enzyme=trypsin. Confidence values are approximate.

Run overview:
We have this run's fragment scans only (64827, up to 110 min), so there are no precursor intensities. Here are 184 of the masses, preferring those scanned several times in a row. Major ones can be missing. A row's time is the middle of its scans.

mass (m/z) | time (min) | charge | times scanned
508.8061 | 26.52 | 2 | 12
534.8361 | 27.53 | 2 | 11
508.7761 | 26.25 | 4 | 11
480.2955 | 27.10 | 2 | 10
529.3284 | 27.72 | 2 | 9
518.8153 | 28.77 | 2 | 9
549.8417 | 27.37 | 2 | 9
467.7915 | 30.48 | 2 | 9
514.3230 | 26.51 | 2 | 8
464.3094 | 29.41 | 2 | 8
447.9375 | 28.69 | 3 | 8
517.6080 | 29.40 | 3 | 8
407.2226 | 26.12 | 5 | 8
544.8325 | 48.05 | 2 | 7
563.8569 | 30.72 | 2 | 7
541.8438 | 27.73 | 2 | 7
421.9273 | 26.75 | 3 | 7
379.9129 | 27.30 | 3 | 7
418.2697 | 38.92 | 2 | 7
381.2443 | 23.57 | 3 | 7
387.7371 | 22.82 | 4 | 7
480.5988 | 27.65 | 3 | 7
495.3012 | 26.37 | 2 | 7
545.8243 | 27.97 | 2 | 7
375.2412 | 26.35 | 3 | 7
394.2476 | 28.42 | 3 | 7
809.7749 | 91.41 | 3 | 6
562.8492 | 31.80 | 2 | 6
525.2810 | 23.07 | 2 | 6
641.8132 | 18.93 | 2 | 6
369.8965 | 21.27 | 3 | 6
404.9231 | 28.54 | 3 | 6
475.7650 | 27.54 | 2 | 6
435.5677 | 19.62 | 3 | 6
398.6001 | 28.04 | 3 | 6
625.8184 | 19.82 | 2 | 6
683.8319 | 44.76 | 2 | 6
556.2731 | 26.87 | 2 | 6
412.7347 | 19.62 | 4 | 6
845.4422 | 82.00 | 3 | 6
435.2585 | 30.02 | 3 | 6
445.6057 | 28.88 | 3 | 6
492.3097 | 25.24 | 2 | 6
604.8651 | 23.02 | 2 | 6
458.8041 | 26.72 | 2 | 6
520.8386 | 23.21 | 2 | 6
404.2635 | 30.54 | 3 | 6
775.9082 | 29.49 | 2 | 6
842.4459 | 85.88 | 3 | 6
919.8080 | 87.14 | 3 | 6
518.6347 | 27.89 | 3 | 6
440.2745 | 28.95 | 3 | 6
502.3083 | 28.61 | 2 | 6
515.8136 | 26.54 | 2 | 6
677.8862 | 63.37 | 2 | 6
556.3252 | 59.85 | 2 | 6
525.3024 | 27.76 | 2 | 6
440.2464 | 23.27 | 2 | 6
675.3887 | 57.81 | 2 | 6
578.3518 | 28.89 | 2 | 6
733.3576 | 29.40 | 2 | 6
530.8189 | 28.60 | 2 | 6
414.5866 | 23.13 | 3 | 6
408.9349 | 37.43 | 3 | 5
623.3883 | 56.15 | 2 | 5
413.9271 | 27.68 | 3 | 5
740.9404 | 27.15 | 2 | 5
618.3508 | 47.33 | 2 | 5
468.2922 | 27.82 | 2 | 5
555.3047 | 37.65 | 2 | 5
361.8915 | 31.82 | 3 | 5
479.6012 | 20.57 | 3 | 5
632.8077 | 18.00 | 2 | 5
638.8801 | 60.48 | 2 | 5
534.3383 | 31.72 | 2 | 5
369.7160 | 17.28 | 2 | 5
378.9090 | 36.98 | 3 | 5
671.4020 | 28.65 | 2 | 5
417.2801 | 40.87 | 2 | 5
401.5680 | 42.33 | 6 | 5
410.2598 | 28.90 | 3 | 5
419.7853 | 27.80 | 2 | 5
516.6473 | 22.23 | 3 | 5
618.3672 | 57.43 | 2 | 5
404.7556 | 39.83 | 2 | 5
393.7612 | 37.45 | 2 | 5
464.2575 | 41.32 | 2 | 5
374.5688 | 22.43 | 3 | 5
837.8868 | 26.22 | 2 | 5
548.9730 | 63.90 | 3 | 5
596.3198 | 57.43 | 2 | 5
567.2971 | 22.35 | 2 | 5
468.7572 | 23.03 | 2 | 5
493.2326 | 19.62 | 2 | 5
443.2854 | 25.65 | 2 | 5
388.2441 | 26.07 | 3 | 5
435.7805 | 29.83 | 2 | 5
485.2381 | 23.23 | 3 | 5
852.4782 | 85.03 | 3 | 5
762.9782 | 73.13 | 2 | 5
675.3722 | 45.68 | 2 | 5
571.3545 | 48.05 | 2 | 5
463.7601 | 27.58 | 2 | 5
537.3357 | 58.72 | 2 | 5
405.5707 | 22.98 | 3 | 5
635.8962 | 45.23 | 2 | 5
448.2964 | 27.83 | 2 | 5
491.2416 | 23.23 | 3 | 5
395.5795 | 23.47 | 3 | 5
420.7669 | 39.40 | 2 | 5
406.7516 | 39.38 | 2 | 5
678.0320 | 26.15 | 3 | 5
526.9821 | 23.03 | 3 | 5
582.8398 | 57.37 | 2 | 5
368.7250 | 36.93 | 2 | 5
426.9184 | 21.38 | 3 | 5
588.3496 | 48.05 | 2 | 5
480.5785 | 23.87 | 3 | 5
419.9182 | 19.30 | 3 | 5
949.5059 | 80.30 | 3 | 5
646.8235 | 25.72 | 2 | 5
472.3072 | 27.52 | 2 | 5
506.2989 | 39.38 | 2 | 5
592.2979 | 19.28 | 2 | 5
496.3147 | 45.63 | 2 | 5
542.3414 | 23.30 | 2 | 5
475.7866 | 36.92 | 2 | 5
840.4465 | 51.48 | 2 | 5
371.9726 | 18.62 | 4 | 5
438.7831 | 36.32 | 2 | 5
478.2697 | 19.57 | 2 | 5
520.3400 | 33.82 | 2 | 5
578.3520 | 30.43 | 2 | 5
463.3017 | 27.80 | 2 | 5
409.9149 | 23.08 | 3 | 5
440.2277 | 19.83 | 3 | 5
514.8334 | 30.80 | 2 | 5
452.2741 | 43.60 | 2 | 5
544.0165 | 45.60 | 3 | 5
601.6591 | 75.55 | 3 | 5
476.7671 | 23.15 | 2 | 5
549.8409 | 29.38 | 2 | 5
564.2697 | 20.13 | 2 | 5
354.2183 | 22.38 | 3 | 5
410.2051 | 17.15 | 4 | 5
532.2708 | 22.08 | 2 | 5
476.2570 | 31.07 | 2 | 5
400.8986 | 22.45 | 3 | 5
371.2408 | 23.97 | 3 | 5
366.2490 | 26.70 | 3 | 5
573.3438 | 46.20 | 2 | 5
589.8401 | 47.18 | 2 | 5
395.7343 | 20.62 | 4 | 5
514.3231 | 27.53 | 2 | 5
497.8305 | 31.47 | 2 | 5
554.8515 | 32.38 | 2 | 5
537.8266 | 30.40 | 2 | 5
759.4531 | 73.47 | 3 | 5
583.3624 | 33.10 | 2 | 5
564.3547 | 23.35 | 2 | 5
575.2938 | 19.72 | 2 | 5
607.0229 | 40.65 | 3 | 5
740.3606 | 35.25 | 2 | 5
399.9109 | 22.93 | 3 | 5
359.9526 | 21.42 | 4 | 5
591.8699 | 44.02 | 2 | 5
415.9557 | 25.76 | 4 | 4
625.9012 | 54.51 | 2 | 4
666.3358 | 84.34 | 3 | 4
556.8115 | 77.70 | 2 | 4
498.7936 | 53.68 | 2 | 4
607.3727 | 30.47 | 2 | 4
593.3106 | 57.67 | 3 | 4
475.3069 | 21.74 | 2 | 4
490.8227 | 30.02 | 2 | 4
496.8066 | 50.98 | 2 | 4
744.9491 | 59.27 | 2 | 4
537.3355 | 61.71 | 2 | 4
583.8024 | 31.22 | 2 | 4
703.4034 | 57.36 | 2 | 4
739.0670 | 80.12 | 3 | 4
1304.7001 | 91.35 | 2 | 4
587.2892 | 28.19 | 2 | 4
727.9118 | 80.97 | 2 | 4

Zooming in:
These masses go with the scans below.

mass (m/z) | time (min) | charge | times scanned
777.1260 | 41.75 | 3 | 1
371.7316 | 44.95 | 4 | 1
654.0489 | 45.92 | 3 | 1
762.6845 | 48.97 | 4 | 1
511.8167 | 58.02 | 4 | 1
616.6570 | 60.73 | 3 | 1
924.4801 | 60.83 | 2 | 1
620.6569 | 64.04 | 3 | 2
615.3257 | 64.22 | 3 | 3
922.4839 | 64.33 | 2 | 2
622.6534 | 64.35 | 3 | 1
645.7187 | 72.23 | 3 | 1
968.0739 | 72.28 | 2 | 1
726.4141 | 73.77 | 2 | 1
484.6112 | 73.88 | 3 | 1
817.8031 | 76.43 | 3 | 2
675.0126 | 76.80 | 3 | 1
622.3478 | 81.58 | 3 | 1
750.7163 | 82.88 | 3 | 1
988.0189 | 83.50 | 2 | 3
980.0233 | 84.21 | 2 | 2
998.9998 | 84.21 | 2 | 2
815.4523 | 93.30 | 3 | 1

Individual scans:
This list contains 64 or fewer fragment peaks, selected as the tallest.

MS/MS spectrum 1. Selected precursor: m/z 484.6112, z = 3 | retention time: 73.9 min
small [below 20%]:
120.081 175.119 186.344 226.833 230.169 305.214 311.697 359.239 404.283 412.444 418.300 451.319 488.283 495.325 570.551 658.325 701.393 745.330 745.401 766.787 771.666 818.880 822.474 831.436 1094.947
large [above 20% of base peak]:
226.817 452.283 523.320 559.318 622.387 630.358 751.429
Rank 1: (+304.21)-FAVEAAAEIAR
How sure: 99%
Interpreted peaks:
y1	175.119
y3	359.239
y4	488.283
y5	559.318
y6	630.358
y7	701.393
b1	452.283
b2	523.320
b3	622.387
b4	751.429
b5	822.474
a2	495.325
imm F	120.081
tag ion	305.214

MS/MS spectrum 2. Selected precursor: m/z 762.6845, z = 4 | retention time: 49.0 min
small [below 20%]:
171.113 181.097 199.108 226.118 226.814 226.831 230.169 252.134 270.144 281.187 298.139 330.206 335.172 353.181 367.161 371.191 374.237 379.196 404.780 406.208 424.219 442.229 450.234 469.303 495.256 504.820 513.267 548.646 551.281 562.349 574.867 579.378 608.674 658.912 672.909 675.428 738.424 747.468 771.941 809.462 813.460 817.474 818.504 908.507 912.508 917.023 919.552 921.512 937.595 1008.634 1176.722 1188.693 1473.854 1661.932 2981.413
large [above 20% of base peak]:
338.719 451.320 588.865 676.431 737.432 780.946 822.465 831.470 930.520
Rank 1: (+304.21)-K(+304.21)AEAPAPAESTPTPTATAAPQK(+304.21)
How sure: 99%
Interpreted peaks:
y1	451.320
y2	579.378
y3	676.431
y3++	338.719
y4	747.468
y4++	374.237
y5	818.504
y6	919.552
y9	1188.693
b2++	404.780
b3	937.595
b3++	469.303
b4	1008.634
b4++	504.820
b6	1176.722
b6++	588.865
b8++	672.909
b9	1473.854
b9++	737.432
b10++	780.946
b11	1661.932
b11++	831.470
b13++	930.520
y2-NH3	562.349
y3-NH3++	330.206
b10-H2O++	771.941
b11-H2O++	822.465
b13-H2O++	921.512
internal-TP-CO	171.113
internal-TP-H2O	181.097
internal-TP	199.108
internal-PQ	226.118
internal-PTA-H2O	252.134
internal-PTA	270.144
internal-EAP	298.139
internal-TPTA	371.191
internal-PTATA	442.229
internal-PTATAA	513.267

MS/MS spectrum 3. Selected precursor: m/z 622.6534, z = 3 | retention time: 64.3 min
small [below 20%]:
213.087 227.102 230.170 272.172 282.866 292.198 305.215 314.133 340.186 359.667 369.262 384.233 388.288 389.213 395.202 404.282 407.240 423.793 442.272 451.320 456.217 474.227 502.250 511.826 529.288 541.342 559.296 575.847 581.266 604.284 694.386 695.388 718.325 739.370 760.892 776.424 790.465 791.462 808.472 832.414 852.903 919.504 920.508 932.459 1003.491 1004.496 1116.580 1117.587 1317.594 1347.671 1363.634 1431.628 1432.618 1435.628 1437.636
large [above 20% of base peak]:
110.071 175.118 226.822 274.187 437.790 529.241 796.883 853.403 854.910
Rank 1: (+304.21)-HVVWEALSNDDVR + a sodium ion in place of a proton (+21.982 Da) (site open)
How sure: 90%
Interpreted peaks:
y1	175.118
y2	274.187
y3	389.213
y8++	456.217
b1	442.272
b2	541.342
b10++	739.370
b11++	796.883
b4-H2O	808.472
imm H	110.071
tag ion	305.215

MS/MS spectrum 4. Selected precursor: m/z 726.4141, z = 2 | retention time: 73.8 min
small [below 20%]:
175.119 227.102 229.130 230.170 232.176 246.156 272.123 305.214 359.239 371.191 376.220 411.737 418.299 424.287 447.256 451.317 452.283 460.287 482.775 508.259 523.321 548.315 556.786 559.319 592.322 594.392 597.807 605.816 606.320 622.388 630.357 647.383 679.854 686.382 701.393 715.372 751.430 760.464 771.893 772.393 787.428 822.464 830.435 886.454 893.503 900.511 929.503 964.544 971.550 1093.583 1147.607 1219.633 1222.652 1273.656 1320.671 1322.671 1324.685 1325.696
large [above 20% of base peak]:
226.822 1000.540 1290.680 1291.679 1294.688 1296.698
The same neutral mass as scan 1, at another charge and at about the same time. Shared peaks include scan 1's b3, b4, b5, y1, y3, y5, y6 and y7.
Rank 1: (+304.21)-FAVEAAAEIAR
How sure: 99%
Interpreted peaks:
y1	175.119
y2	246.156
y3	359.239
y5	559.319
y6	630.357
y7	701.393
y8	830.435
y9	929.503
y10	1000.540
b1	452.283
b2	523.321
b3	622.388
b4	751.430
b5	822.464
b6	893.503
b7	964.544
b8	1093.583
y2-NH3	229.130
a1	424.287
a3	594.392
internal-EAA	272.123
internal-AVEA	371.191
tag ion	305.214
Probable co-eluting peptide: (+304.21)-NHDTGVSPVFAGGVEYAITPEIATR (4+, m/z 727.13): y4 460.287, y6 686.382, b4 772.393, y7 787.428, y8 900.511, y9 971.550

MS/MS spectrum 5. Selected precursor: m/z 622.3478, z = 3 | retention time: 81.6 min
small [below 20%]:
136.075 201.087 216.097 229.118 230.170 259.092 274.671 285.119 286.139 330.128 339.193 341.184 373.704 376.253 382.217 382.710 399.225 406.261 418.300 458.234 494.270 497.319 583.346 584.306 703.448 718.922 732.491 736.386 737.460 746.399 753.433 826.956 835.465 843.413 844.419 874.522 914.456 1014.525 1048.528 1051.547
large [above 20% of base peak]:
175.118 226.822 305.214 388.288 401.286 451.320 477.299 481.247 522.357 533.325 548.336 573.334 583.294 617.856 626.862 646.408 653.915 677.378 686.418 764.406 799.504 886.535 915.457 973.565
Rank 1: (+304.21)-TAAESQSSLLGDLIR
How sure: 99%
Interpreted peaks:
y1	175.118
y3	401.286
y5	573.334
y6	686.418
y7	799.504
y8	886.535
y9	973.565
b1	406.261
b2	477.299
b3	548.336
b4	677.378
b5	764.406
b5-H2O	746.399
b8-H2O	1048.528
internal-AE	201.087
internal-SQ	216.097
internal-DL	229.118
internal-LGD	286.139
internal-LLGD	399.225
tag ion	305.214

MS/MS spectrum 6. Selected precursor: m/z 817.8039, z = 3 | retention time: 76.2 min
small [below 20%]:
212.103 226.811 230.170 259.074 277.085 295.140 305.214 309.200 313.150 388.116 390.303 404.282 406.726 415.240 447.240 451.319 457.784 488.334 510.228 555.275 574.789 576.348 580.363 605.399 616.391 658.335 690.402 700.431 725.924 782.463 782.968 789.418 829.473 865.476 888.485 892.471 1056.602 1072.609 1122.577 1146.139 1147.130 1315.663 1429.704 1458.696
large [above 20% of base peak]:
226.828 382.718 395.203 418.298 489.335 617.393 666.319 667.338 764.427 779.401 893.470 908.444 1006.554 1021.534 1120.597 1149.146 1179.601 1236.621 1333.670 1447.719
Rank 1: (+304.21)-VK(+304.21)EGELDALVATQLNSR
How sure: 65%
Interpreted peaks:
y7	789.418
y8	888.485
y10	1072.609
b1	404.282
b5++	576.348
b7++	690.402
b8++	725.924
b9++	782.463
tag ion	305.214
b9++ M+1	782.968
Probable co-eluting peptide: (+304.21)-LAQM(+15.99)EINPGGTLELGVDYGR (3+, m/z 818.43): y3 395.203, b2 489.335, y4 510.228, b3 617.393, y6 666.319, b4 764.427, y7 779.401, b5 893.470, y8 908.444, b6 1006.554, y9 1021.534, b7 1120.597, y10 1122.577, y11 1179.601, y12 1236.621, y13 1333.670, y14 1447.719

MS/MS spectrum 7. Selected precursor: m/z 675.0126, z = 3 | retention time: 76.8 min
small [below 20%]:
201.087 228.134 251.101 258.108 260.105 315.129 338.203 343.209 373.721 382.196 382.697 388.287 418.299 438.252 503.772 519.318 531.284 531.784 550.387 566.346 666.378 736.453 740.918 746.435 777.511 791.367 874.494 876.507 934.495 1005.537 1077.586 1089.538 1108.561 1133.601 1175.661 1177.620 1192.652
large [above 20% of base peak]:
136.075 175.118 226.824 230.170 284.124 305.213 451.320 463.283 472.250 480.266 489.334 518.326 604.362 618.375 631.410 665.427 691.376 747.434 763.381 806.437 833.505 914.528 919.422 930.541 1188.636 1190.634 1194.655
Rank 1: (+304.21)-LGEAMQAVQFGN(+0.98)PAER
How sure: 95%
Interpreted peaks:
y1	175.118
y4	472.250
y7	791.367
y8	919.422
y10	1089.538
b1	418.299
b3	604.362
b5	806.437
b6	934.495
b7	1005.537
internal-GEA	258.108
internal-N(+0.98)PA	284.124
tag ion	305.213

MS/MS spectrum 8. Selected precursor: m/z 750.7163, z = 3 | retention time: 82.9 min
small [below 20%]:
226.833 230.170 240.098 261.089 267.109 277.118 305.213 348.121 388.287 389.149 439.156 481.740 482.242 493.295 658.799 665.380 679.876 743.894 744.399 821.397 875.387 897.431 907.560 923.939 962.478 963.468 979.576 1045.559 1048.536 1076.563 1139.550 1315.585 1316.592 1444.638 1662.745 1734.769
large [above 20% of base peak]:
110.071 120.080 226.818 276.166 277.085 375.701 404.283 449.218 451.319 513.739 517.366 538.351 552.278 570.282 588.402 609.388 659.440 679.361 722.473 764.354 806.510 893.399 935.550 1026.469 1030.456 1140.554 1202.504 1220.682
Rank 1: (+304.21)-VLAAFELGDHEPDFETR
How sure: 99%
Interpreted peaks:
y2	276.166
y4	552.278
y6	764.354
y7	893.399
y8	1030.456
y10	1202.504
y11	1315.585
y12	1444.638
y14	1662.745
y16++	923.939
b1	404.283
b2	517.366
b3	588.402
b4	659.440
b5	806.510
b6	935.550
b9	1220.682
b11++	743.894
y7-H2O	875.387
a6	907.560
internal-GDHE	439.156
imm H	110.071
imm F	120.080
tag ion	305.213
b11++ M+1	744.399
y11 M+1	1316.592
Probable co-eluting peptide: (+304.21)-STGEAM(+15.99)ELMEQLASK(+304.21) (3+, m/z 750.39): y1 451.319, b2 493.295, y2 538.351, y3 609.388, b4 679.361, y4 722.473, b6 897.431, y6 979.576, b7 1026.469, b8 1139.550

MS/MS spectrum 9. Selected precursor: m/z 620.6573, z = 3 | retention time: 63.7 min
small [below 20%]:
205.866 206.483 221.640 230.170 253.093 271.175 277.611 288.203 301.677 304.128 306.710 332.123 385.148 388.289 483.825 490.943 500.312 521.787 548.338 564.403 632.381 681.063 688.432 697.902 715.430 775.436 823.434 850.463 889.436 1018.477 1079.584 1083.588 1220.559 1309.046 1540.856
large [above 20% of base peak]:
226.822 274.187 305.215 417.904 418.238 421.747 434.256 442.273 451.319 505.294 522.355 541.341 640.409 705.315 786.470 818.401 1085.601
Compared with scan 3, the neutral mass is about 5.99 Da lighter. The peaks in common include scan 3's b1, b2 and y2.
Rank 1: (+304.21)-HVVW(+15.99)EALSNDDVR
How sure: 90%
Interpreted peaks:
y2	274.187
y6	705.315
y7	818.401
y8	889.436
y9	1018.477
y10	1220.559
b1	442.273
b1++	221.640
b2	541.341
b2++	271.175
b3	640.409
b4++	421.747
b6++	521.787
tag ion	305.215

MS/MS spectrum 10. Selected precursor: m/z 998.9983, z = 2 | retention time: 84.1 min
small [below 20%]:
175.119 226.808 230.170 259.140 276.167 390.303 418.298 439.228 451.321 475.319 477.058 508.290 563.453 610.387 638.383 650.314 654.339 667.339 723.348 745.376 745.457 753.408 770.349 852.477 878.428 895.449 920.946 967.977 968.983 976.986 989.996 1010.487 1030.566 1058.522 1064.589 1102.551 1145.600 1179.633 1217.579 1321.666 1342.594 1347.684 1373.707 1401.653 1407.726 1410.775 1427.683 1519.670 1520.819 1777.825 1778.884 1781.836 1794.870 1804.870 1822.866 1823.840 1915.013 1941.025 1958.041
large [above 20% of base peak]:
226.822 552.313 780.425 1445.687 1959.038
Rank 1: (+304.21)-LGYPITDDLDIYTR + a calcium ion in place of two protons (+37.947 Da) (site open)
How sure: 90%
Interpreted peaks:
y1	175.119
y2	276.167
y3	439.228
y4	552.313
y5	667.339
y6	780.425
y7	895.449
b1	418.298
b2	475.319
b3	638.383
b7	1102.551
b8	1217.579
b10	1445.687
b13	1822.866
y2-NH3	259.140
y5-NH3	650.314
y7-NH3	878.428
y11-NH3	1342.594
b10-H2O	1427.683
b13-H2O	1804.870
a1	390.303
a3	610.387
a13	1794.870
parent-H2O++	989.996

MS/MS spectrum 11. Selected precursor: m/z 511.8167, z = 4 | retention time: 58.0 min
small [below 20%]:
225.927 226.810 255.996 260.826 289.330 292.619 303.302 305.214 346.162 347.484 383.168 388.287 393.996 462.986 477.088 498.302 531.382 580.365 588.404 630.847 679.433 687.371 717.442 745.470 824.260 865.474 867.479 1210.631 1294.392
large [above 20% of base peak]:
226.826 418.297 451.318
Rank 1: (+304.21)-IIGEESK(+304.21)VEK(+304.21)
How sure: 99%
Interpreted peaks:
y1	451.318
y2	580.365
y3	679.433
b1	418.297
b2	531.382
b3	588.404
b4	717.442
tag ion	305.214

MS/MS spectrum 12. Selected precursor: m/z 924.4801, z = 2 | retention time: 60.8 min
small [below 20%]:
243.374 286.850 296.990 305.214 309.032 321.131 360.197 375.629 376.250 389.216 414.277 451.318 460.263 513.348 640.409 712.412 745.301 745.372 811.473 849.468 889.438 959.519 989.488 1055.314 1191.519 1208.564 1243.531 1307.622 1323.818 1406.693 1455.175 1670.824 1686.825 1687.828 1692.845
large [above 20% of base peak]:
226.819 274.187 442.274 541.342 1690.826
Against scan 9, this peptide measures about 12.00 Da lighter. Shared peaks include scan 9's b1, b2, b3, y2 and y8. Shifted by that mass: that scan's y10 to 1208.564.
Rank 1: (+304.21)-HVVW(+3.99)EALSNDDVR
How sure: 90%
Interpreted peaks:
y2	274.187
y3	389.216
y8	889.438
y10	1208.564
y11	1307.622
y12	1406.693
b1	442.274
b2	541.342
b3	640.409
b5	959.519
y10-NH3	1191.519
a1	414.277
a2	513.348
tag ion	305.214

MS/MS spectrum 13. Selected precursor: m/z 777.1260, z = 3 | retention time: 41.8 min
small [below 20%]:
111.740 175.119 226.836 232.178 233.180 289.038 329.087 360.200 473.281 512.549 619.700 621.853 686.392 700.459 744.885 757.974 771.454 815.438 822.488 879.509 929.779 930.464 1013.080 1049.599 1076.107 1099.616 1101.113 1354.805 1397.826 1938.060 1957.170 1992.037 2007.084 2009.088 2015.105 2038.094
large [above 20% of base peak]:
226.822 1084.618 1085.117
Rank 1: (+304.21)-TK(+304.21)K(+304.21)EDENVIGQR
How sure: 90%
Interpreted peaks:
y1	175.119
y3	360.200
y4	473.281
y6	686.392
y7	815.438
y8	930.464
b4++	700.459
b5++	757.974
b6++	822.488
b7++	879.509
parent-NH3+++	771.454

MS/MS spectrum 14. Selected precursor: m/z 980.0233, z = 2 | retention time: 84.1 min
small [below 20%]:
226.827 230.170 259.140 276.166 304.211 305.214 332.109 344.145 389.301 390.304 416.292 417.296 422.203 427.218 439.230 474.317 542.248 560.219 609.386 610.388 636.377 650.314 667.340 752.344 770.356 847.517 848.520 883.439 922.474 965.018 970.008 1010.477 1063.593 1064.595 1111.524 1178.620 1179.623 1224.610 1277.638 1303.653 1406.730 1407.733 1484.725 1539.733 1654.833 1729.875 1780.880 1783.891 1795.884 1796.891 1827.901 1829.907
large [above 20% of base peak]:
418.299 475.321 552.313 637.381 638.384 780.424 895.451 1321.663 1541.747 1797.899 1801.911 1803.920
Relative to scan 10, this peptide measures about 37.95 Da lighter. The peaks in common include that scan's b2, b3, y2, y3, y4, y5, y6 and y7. Moved by the same mass: that scan's b7 to 1064.595, b8 to 1179.623, b10 to 1407.733.
Rank 1: (+304.21)-LGYPITDDLDIYTR
How sure: 99%
Interpreted peaks:
y2	276.166
y3	439.230
y4	552.313
y5	667.340
y6	780.424
y7	895.451
y8	1010.477
y9	1111.524
y10	1224.610
y11	1321.663
y12	1484.725
y13	1541.747
b1	418.299
b2	475.321
b3	638.384
b5	848.520
b7	1064.595
b8	1179.623
b10	1407.733
y2-NH3	259.140
y3-NH3	422.203
y5-NH3	650.314
y11-H2O	1303.653
a1	390.304
a3	610.388
internal-TDD	332.109
internal-DDL	344.145
internal-PITD	427.218
internal-PITDD	542.248
tag ion	305.214

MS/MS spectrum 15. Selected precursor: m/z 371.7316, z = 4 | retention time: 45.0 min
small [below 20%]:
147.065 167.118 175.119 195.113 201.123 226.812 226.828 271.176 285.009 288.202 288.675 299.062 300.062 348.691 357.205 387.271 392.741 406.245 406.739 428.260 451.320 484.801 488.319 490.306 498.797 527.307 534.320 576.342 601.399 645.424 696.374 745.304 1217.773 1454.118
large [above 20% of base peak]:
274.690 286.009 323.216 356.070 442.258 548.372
Rank 1: (+304.21)-DRHVAITVLR
How sure: 80%
Competing matches: (+304.21)-DRHVALTVLR, 15%
Interpreted peaks (best match):
y1	175.119
y2	288.202
y3	387.271
y4	488.319
y5	601.399
b2	576.342
b2++	288.675
b3++	357.205
b4++	406.739
b5++	442.258
b6++	498.797
y2-NH3	271.176
b3-NH3	696.374
b3-NH3++	348.691

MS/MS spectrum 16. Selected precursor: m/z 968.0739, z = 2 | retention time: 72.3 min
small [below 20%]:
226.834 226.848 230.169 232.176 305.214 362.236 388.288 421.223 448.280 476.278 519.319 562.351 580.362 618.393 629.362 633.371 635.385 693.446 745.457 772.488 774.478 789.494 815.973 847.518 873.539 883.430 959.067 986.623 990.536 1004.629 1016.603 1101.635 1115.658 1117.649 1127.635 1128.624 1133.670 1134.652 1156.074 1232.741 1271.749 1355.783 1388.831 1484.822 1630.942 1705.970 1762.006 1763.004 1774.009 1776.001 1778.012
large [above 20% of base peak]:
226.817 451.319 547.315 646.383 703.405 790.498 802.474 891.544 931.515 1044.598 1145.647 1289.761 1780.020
Rank 1: (+304.21)-GNAVGVELTPLEK(+304.21)
How sure: 99%
Interpreted peaks:
y1	451.319
y2	580.362
y3	693.446
y4	790.498
y5	891.544
y6	1004.629
y7	1133.670
y8	1232.741
y9	1289.761
y10	1388.831
b1	362.236
b2	476.278
b3	547.315
b4	646.383
b5	703.405
b6	802.474
b7	931.515
b8	1044.598
b9	1145.647
b11	1355.783
b12	1484.822
y2-H2O	562.351
y4-H2O	772.488
y5-H2O	873.539
y6-H2O	986.623
y7-H2O	1115.658
y9-H2O	1271.749
b4-NH3	629.362
b9-H2O	1127.635
b9-NH3	1128.624
a2	448.280
a3	519.319
a6	774.478
a8	1016.603
a9	1117.649
parent-H2O++	959.067
tag ion	305.214

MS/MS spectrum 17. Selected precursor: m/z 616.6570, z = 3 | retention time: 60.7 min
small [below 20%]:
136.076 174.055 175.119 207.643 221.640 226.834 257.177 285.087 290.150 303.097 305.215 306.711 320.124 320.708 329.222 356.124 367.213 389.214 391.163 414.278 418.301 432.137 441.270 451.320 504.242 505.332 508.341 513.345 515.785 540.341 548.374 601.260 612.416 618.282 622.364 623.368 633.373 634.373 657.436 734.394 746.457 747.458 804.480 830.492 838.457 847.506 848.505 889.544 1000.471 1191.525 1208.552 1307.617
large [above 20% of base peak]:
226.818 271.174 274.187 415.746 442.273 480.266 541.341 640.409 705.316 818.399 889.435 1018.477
Same neutral mass as scan 12, in a different charge state and at about the same time. Shared peaks include that scan's b1, b2, b3, y2, y3, y8, y10 and y11.
Rank 1: (+304.21)-HVVW(+3.99)EALSNDDVR
How sure: 90%
Interpreted peaks:
y1	175.119
y2	274.187
y3	389.214
y4	504.242
y5	618.282
y6	705.316
y7	818.399
y8	889.435
y9	1018.477
y10	1208.552
y11	1307.617
b1	442.273
b1++	221.640
b2	541.341
b2++	271.174
b3	640.409
b3++	320.708
b4++	415.746
b5++	480.266
b6++	515.785
y5-NH3	601.260
y9-H2O	1000.471
y10-NH3	1191.525
a1	414.278
a2	513.345
a3	612.416
internal-VW(+3.99)	290.150
internal-W(+3.99)E	320.124
internal-W(+3.99)EA	391.163
internal-SNDD	432.137
tag ion	305.215

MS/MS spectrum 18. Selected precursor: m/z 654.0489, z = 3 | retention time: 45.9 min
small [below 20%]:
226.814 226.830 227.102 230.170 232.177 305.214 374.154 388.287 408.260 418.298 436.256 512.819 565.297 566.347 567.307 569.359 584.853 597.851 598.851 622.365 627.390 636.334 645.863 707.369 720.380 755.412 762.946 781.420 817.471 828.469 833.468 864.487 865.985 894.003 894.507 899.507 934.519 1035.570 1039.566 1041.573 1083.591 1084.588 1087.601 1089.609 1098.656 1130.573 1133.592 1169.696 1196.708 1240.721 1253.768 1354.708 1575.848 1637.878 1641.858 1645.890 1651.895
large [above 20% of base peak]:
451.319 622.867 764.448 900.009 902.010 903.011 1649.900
Rank 1: (+304.21)-MEAAGK(+304.21)PTDK(+304.21)
How sure: 99%
Interpreted peaks:
y1	451.319
y2	566.347
y4	764.448
y6	1253.768
y6++	627.390
y9++	762.946
b1	436.256
b2	565.297
b3	636.334
b4	707.369
b6++	598.851
b9++	755.412
a1	408.260
tag ion	305.214

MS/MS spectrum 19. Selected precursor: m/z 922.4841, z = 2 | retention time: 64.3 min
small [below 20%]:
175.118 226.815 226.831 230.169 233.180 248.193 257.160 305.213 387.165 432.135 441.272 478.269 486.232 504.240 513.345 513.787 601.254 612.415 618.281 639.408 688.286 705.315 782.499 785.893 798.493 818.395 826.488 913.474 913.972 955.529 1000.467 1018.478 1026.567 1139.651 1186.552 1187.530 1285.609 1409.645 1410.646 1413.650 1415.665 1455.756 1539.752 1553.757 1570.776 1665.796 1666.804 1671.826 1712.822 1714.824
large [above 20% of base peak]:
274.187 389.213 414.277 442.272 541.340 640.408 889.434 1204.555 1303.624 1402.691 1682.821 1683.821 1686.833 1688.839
Against scan 12, the neutral mass is about 3.99 Da lighter. The peaks in common include scan 12's b1, b2, b3, y2, y3 and y8. Shifted by that mass: scan 12's b5 to 955.529, y10 to 1204.555, y11 to 1303.624, y12 to 1402.691.
Rank 1: (+304.21)-HVVWEALSNDDVR
How sure: 99%
Interpreted peaks:
y1	175.118
y2	274.187
y3	389.213
y4	504.240
y5	618.281
y6	705.315
y7	818.395
y8	889.434
y9	1018.478
y10	1204.555
y11	1303.624
y12	1402.691
b1	442.272
b2	541.340
b3	640.408
b4	826.488
b5	955.529
b6	1026.567
b6++	513.787
b7	1139.651
b10	1455.756
b11	1570.776
b11++	785.893
y2-NH3	257.160
y4-H2O	486.232
y5-NH3	601.254
y6-NH3	688.286
y9-H2O	1000.467
y10-H2O	1186.552
y10-NH3	1187.530
y11-H2O	1285.609
b11-NH3	1553.757
a1	414.277
a2	513.345
a3	612.415
a4	798.493
parent-H2O++	913.474
parent-NH3++	913.972
internal-WEA	387.165
internal-SNDD	432.135
tag ion	305.213

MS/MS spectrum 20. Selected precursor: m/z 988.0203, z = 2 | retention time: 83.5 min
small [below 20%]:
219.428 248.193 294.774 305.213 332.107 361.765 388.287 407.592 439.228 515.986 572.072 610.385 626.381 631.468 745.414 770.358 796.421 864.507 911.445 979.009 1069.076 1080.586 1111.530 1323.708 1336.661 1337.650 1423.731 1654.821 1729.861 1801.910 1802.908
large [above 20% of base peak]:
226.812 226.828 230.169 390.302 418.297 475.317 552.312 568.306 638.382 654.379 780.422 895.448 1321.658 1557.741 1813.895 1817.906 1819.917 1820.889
Against scan 14, this peptide measures about 15.99 Da heavier. Shared peaks include scan 14's b1, b2, b3, y3, y4, y6, y7 and y9. Moved by the same mass: scan 14's b5 to 864.507, b7 to 1080.586, b10 to 1423.731, y11 to 1337.650, y13 to 1557.741.
Rank 1: (+304.21)-LGYP(+15.99)ITDDLDIYTR
How sure: 65%
Interpreted peaks:
y3	439.228
y4	552.312
y6	780.422
y7	895.448
y9	1111.530
y11	1337.650
y13	1557.741
b1	418.297
b2	475.317
b3	638.382
b5	864.507
b7	1080.586
b10	1423.731
a1	390.302
a3	610.385
parent-H2O++	979.009
internal-TDD	332.107
tag ion	305.213

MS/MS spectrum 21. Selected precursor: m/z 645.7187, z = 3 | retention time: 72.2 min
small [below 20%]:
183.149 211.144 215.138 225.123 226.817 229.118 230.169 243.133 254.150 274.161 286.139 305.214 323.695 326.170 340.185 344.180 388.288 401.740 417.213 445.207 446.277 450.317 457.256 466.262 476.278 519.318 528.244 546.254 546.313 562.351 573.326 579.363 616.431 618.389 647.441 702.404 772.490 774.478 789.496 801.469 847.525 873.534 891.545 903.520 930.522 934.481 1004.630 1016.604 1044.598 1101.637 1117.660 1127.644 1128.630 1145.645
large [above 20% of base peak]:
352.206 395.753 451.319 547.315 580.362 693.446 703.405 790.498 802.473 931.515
The same neutral mass as scan 16, at another charge and at about the same time. Shared peaks include scan 16's b8, b9, y1, y2, y3, y4, y5 and y6.
Rank 1: (+304.21)-GNAVGVELTPLEK(+304.21)
How sure: 99%
Interpreted peaks:
y1	451.319
y2	580.362
y3	693.446
y4	790.498
y4++	395.753
y5	891.545
y5++	446.277
y6	1004.630
b2	476.278
b3	547.315
b5	703.405
b6	802.473
b7	931.515
b8	1044.598
b9	1145.645
y2-H2O	562.351
y4-H2O	772.490
y5-H2O	873.534
b9-H2O	1127.644
b9-NH3	1128.630
a3	519.318
a6	774.478
a7	903.520
a8	1016.604
a9	1117.660
internal-PL-CO	183.149
internal-PL	211.144
internal-LT	215.138
internal-EL-H2O	225.123
internal-VE	229.118
internal-EL	243.133
internal-GVE	286.139
internal-ELT-H2O	326.170
internal-PLE	340.185
internal-ELT	344.180
tag ion	305.214

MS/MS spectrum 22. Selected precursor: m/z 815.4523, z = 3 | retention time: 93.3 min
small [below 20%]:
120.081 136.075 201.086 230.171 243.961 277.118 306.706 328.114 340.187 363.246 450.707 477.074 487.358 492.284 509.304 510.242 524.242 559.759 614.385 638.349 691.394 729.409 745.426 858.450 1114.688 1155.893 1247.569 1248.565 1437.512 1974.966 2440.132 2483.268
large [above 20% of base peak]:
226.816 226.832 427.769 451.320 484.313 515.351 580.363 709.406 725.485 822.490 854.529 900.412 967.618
Rank 1: (+304.21)-PLPIEIFEESYLEEK(+304.21)
How sure: 99%
Interpreted peaks:
y1	451.320
y2	580.363
y3	709.406
y4	822.490
b2	515.351
b4	725.485
b5	854.529
b6	967.618
b7	1114.688
y3-H2O	691.394
a2	487.358
internal-FE	277.118
internal-PIE	340.187
imm F	120.081
imm Y	136.075

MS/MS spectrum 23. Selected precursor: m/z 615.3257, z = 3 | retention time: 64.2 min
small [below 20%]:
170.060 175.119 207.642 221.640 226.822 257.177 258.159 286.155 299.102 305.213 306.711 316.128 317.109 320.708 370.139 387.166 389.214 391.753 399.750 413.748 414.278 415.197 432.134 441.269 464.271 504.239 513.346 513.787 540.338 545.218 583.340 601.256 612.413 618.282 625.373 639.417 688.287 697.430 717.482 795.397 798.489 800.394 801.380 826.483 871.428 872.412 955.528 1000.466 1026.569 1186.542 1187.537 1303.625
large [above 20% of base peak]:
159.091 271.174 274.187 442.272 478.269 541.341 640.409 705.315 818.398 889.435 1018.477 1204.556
The same neutral mass as scan 19, at another charge and at about the same time. Shared peaks include that scan's y4, y5, y6, y7, y8, y9, y10 and y11.
Rank 1: (+304.21)-HVVWEALSNDDVR
How sure: 99%
Interpreted peaks:
y1	175.119
y2	274.187
y3	389.214
y4	504.239
y5	618.282
y6	705.315
y7	818.398
y8	889.435
y9	1018.477
y10	1204.556
y11	1303.625
b1	442.272
b1++	221.640
b2	541.341
b2++	271.174
b3	640.409
b3++	320.708
b4	826.483
b4++	413.748
b5	955.528
b5++	478.269
b6	1026.569
b6++	513.787
y5-NH3	601.256
y6-NH3	688.287
y7-H2O	800.394
y7-NH3	801.380
y8-H2O	871.428
y8-NH3	872.412
y9-H2O	1000.466
y10-H2O	1186.542
y10-NH3	1187.537
a1	414.278
a2	513.346
a3	612.413
a4	798.489
internal-VW-CO	258.159
internal-VW	286.155
internal-WE	316.128
internal-SND	317.109
internal-WEA	387.166
internal-VWE	415.197
internal-SNDD	432.134
imm W	159.091
tag ion	305.213

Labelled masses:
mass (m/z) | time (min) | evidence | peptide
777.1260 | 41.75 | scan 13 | (+304.21)-TK(+304.21)K(+304.21)EDENVIGQR
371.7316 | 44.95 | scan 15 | (+304.21)-DRHVAITVLR (I or L uncertain)
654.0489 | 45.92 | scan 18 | (+304.21)-MEAAGK(+304.21)PTDK(+304.21)
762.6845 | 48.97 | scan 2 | (+304.21)-K(+304.21)AEAPAPAESTPTPTATAAPQK(+304.21)
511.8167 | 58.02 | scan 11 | (+304.21)-IIGEESK(+304.21)VEK(+304.21)
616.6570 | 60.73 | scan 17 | (+304.21)-HVVW(+3.99)EALSNDDVR
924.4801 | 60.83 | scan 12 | (+304.21)-HVVW(+3.99)EALSNDDVR
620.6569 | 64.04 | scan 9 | (+304.21)-HVVW(+15.99)EALSNDDVR
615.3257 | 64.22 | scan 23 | (+304.21)-HVVWEALSNDDVR
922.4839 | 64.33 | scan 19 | (+304.21)-HVVWEALSNDDVR
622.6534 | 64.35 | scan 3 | (+304.21)-HVVWEALSNDDVR and a sodium ion in place of a proton (+21.982 Da), position not fixed by the fragments
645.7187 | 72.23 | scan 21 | (+304.21)-GNAVGVELTPLEK(+304.21)
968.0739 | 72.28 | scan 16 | (+304.21)-GNAVGVELTPLEK(+304.21)
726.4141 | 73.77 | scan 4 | (+304.21)-FAVEAAAEIAR
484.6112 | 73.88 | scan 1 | (+304.21)-FAVEAAAEIAR
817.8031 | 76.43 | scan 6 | (+304.21)-VK(+304.21)EGELDALVATQLNSR (uncertain)
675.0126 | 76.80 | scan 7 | (+304.21)-LGEAMQAVQFGN(+0.98)PAER
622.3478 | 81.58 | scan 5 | (+304.21)-TAAESQSSLLGDLIR
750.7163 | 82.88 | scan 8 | (+304.21)-VLAAFELGDHEPDFETR
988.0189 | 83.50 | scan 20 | (+304.21)-LGYP(+15.99)ITDDLDIYTR (uncertain)
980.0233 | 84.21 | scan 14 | (+304.21)-LGYPITDDLDIYTR
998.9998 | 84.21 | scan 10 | (+304.21)-LGYPITDDLDIYTR with a calcium ion in place of two protons (+37.947 Da); the site is not settled
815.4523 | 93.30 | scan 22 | (+304.21)-PLPIEIFEESYLEEK(+304.21)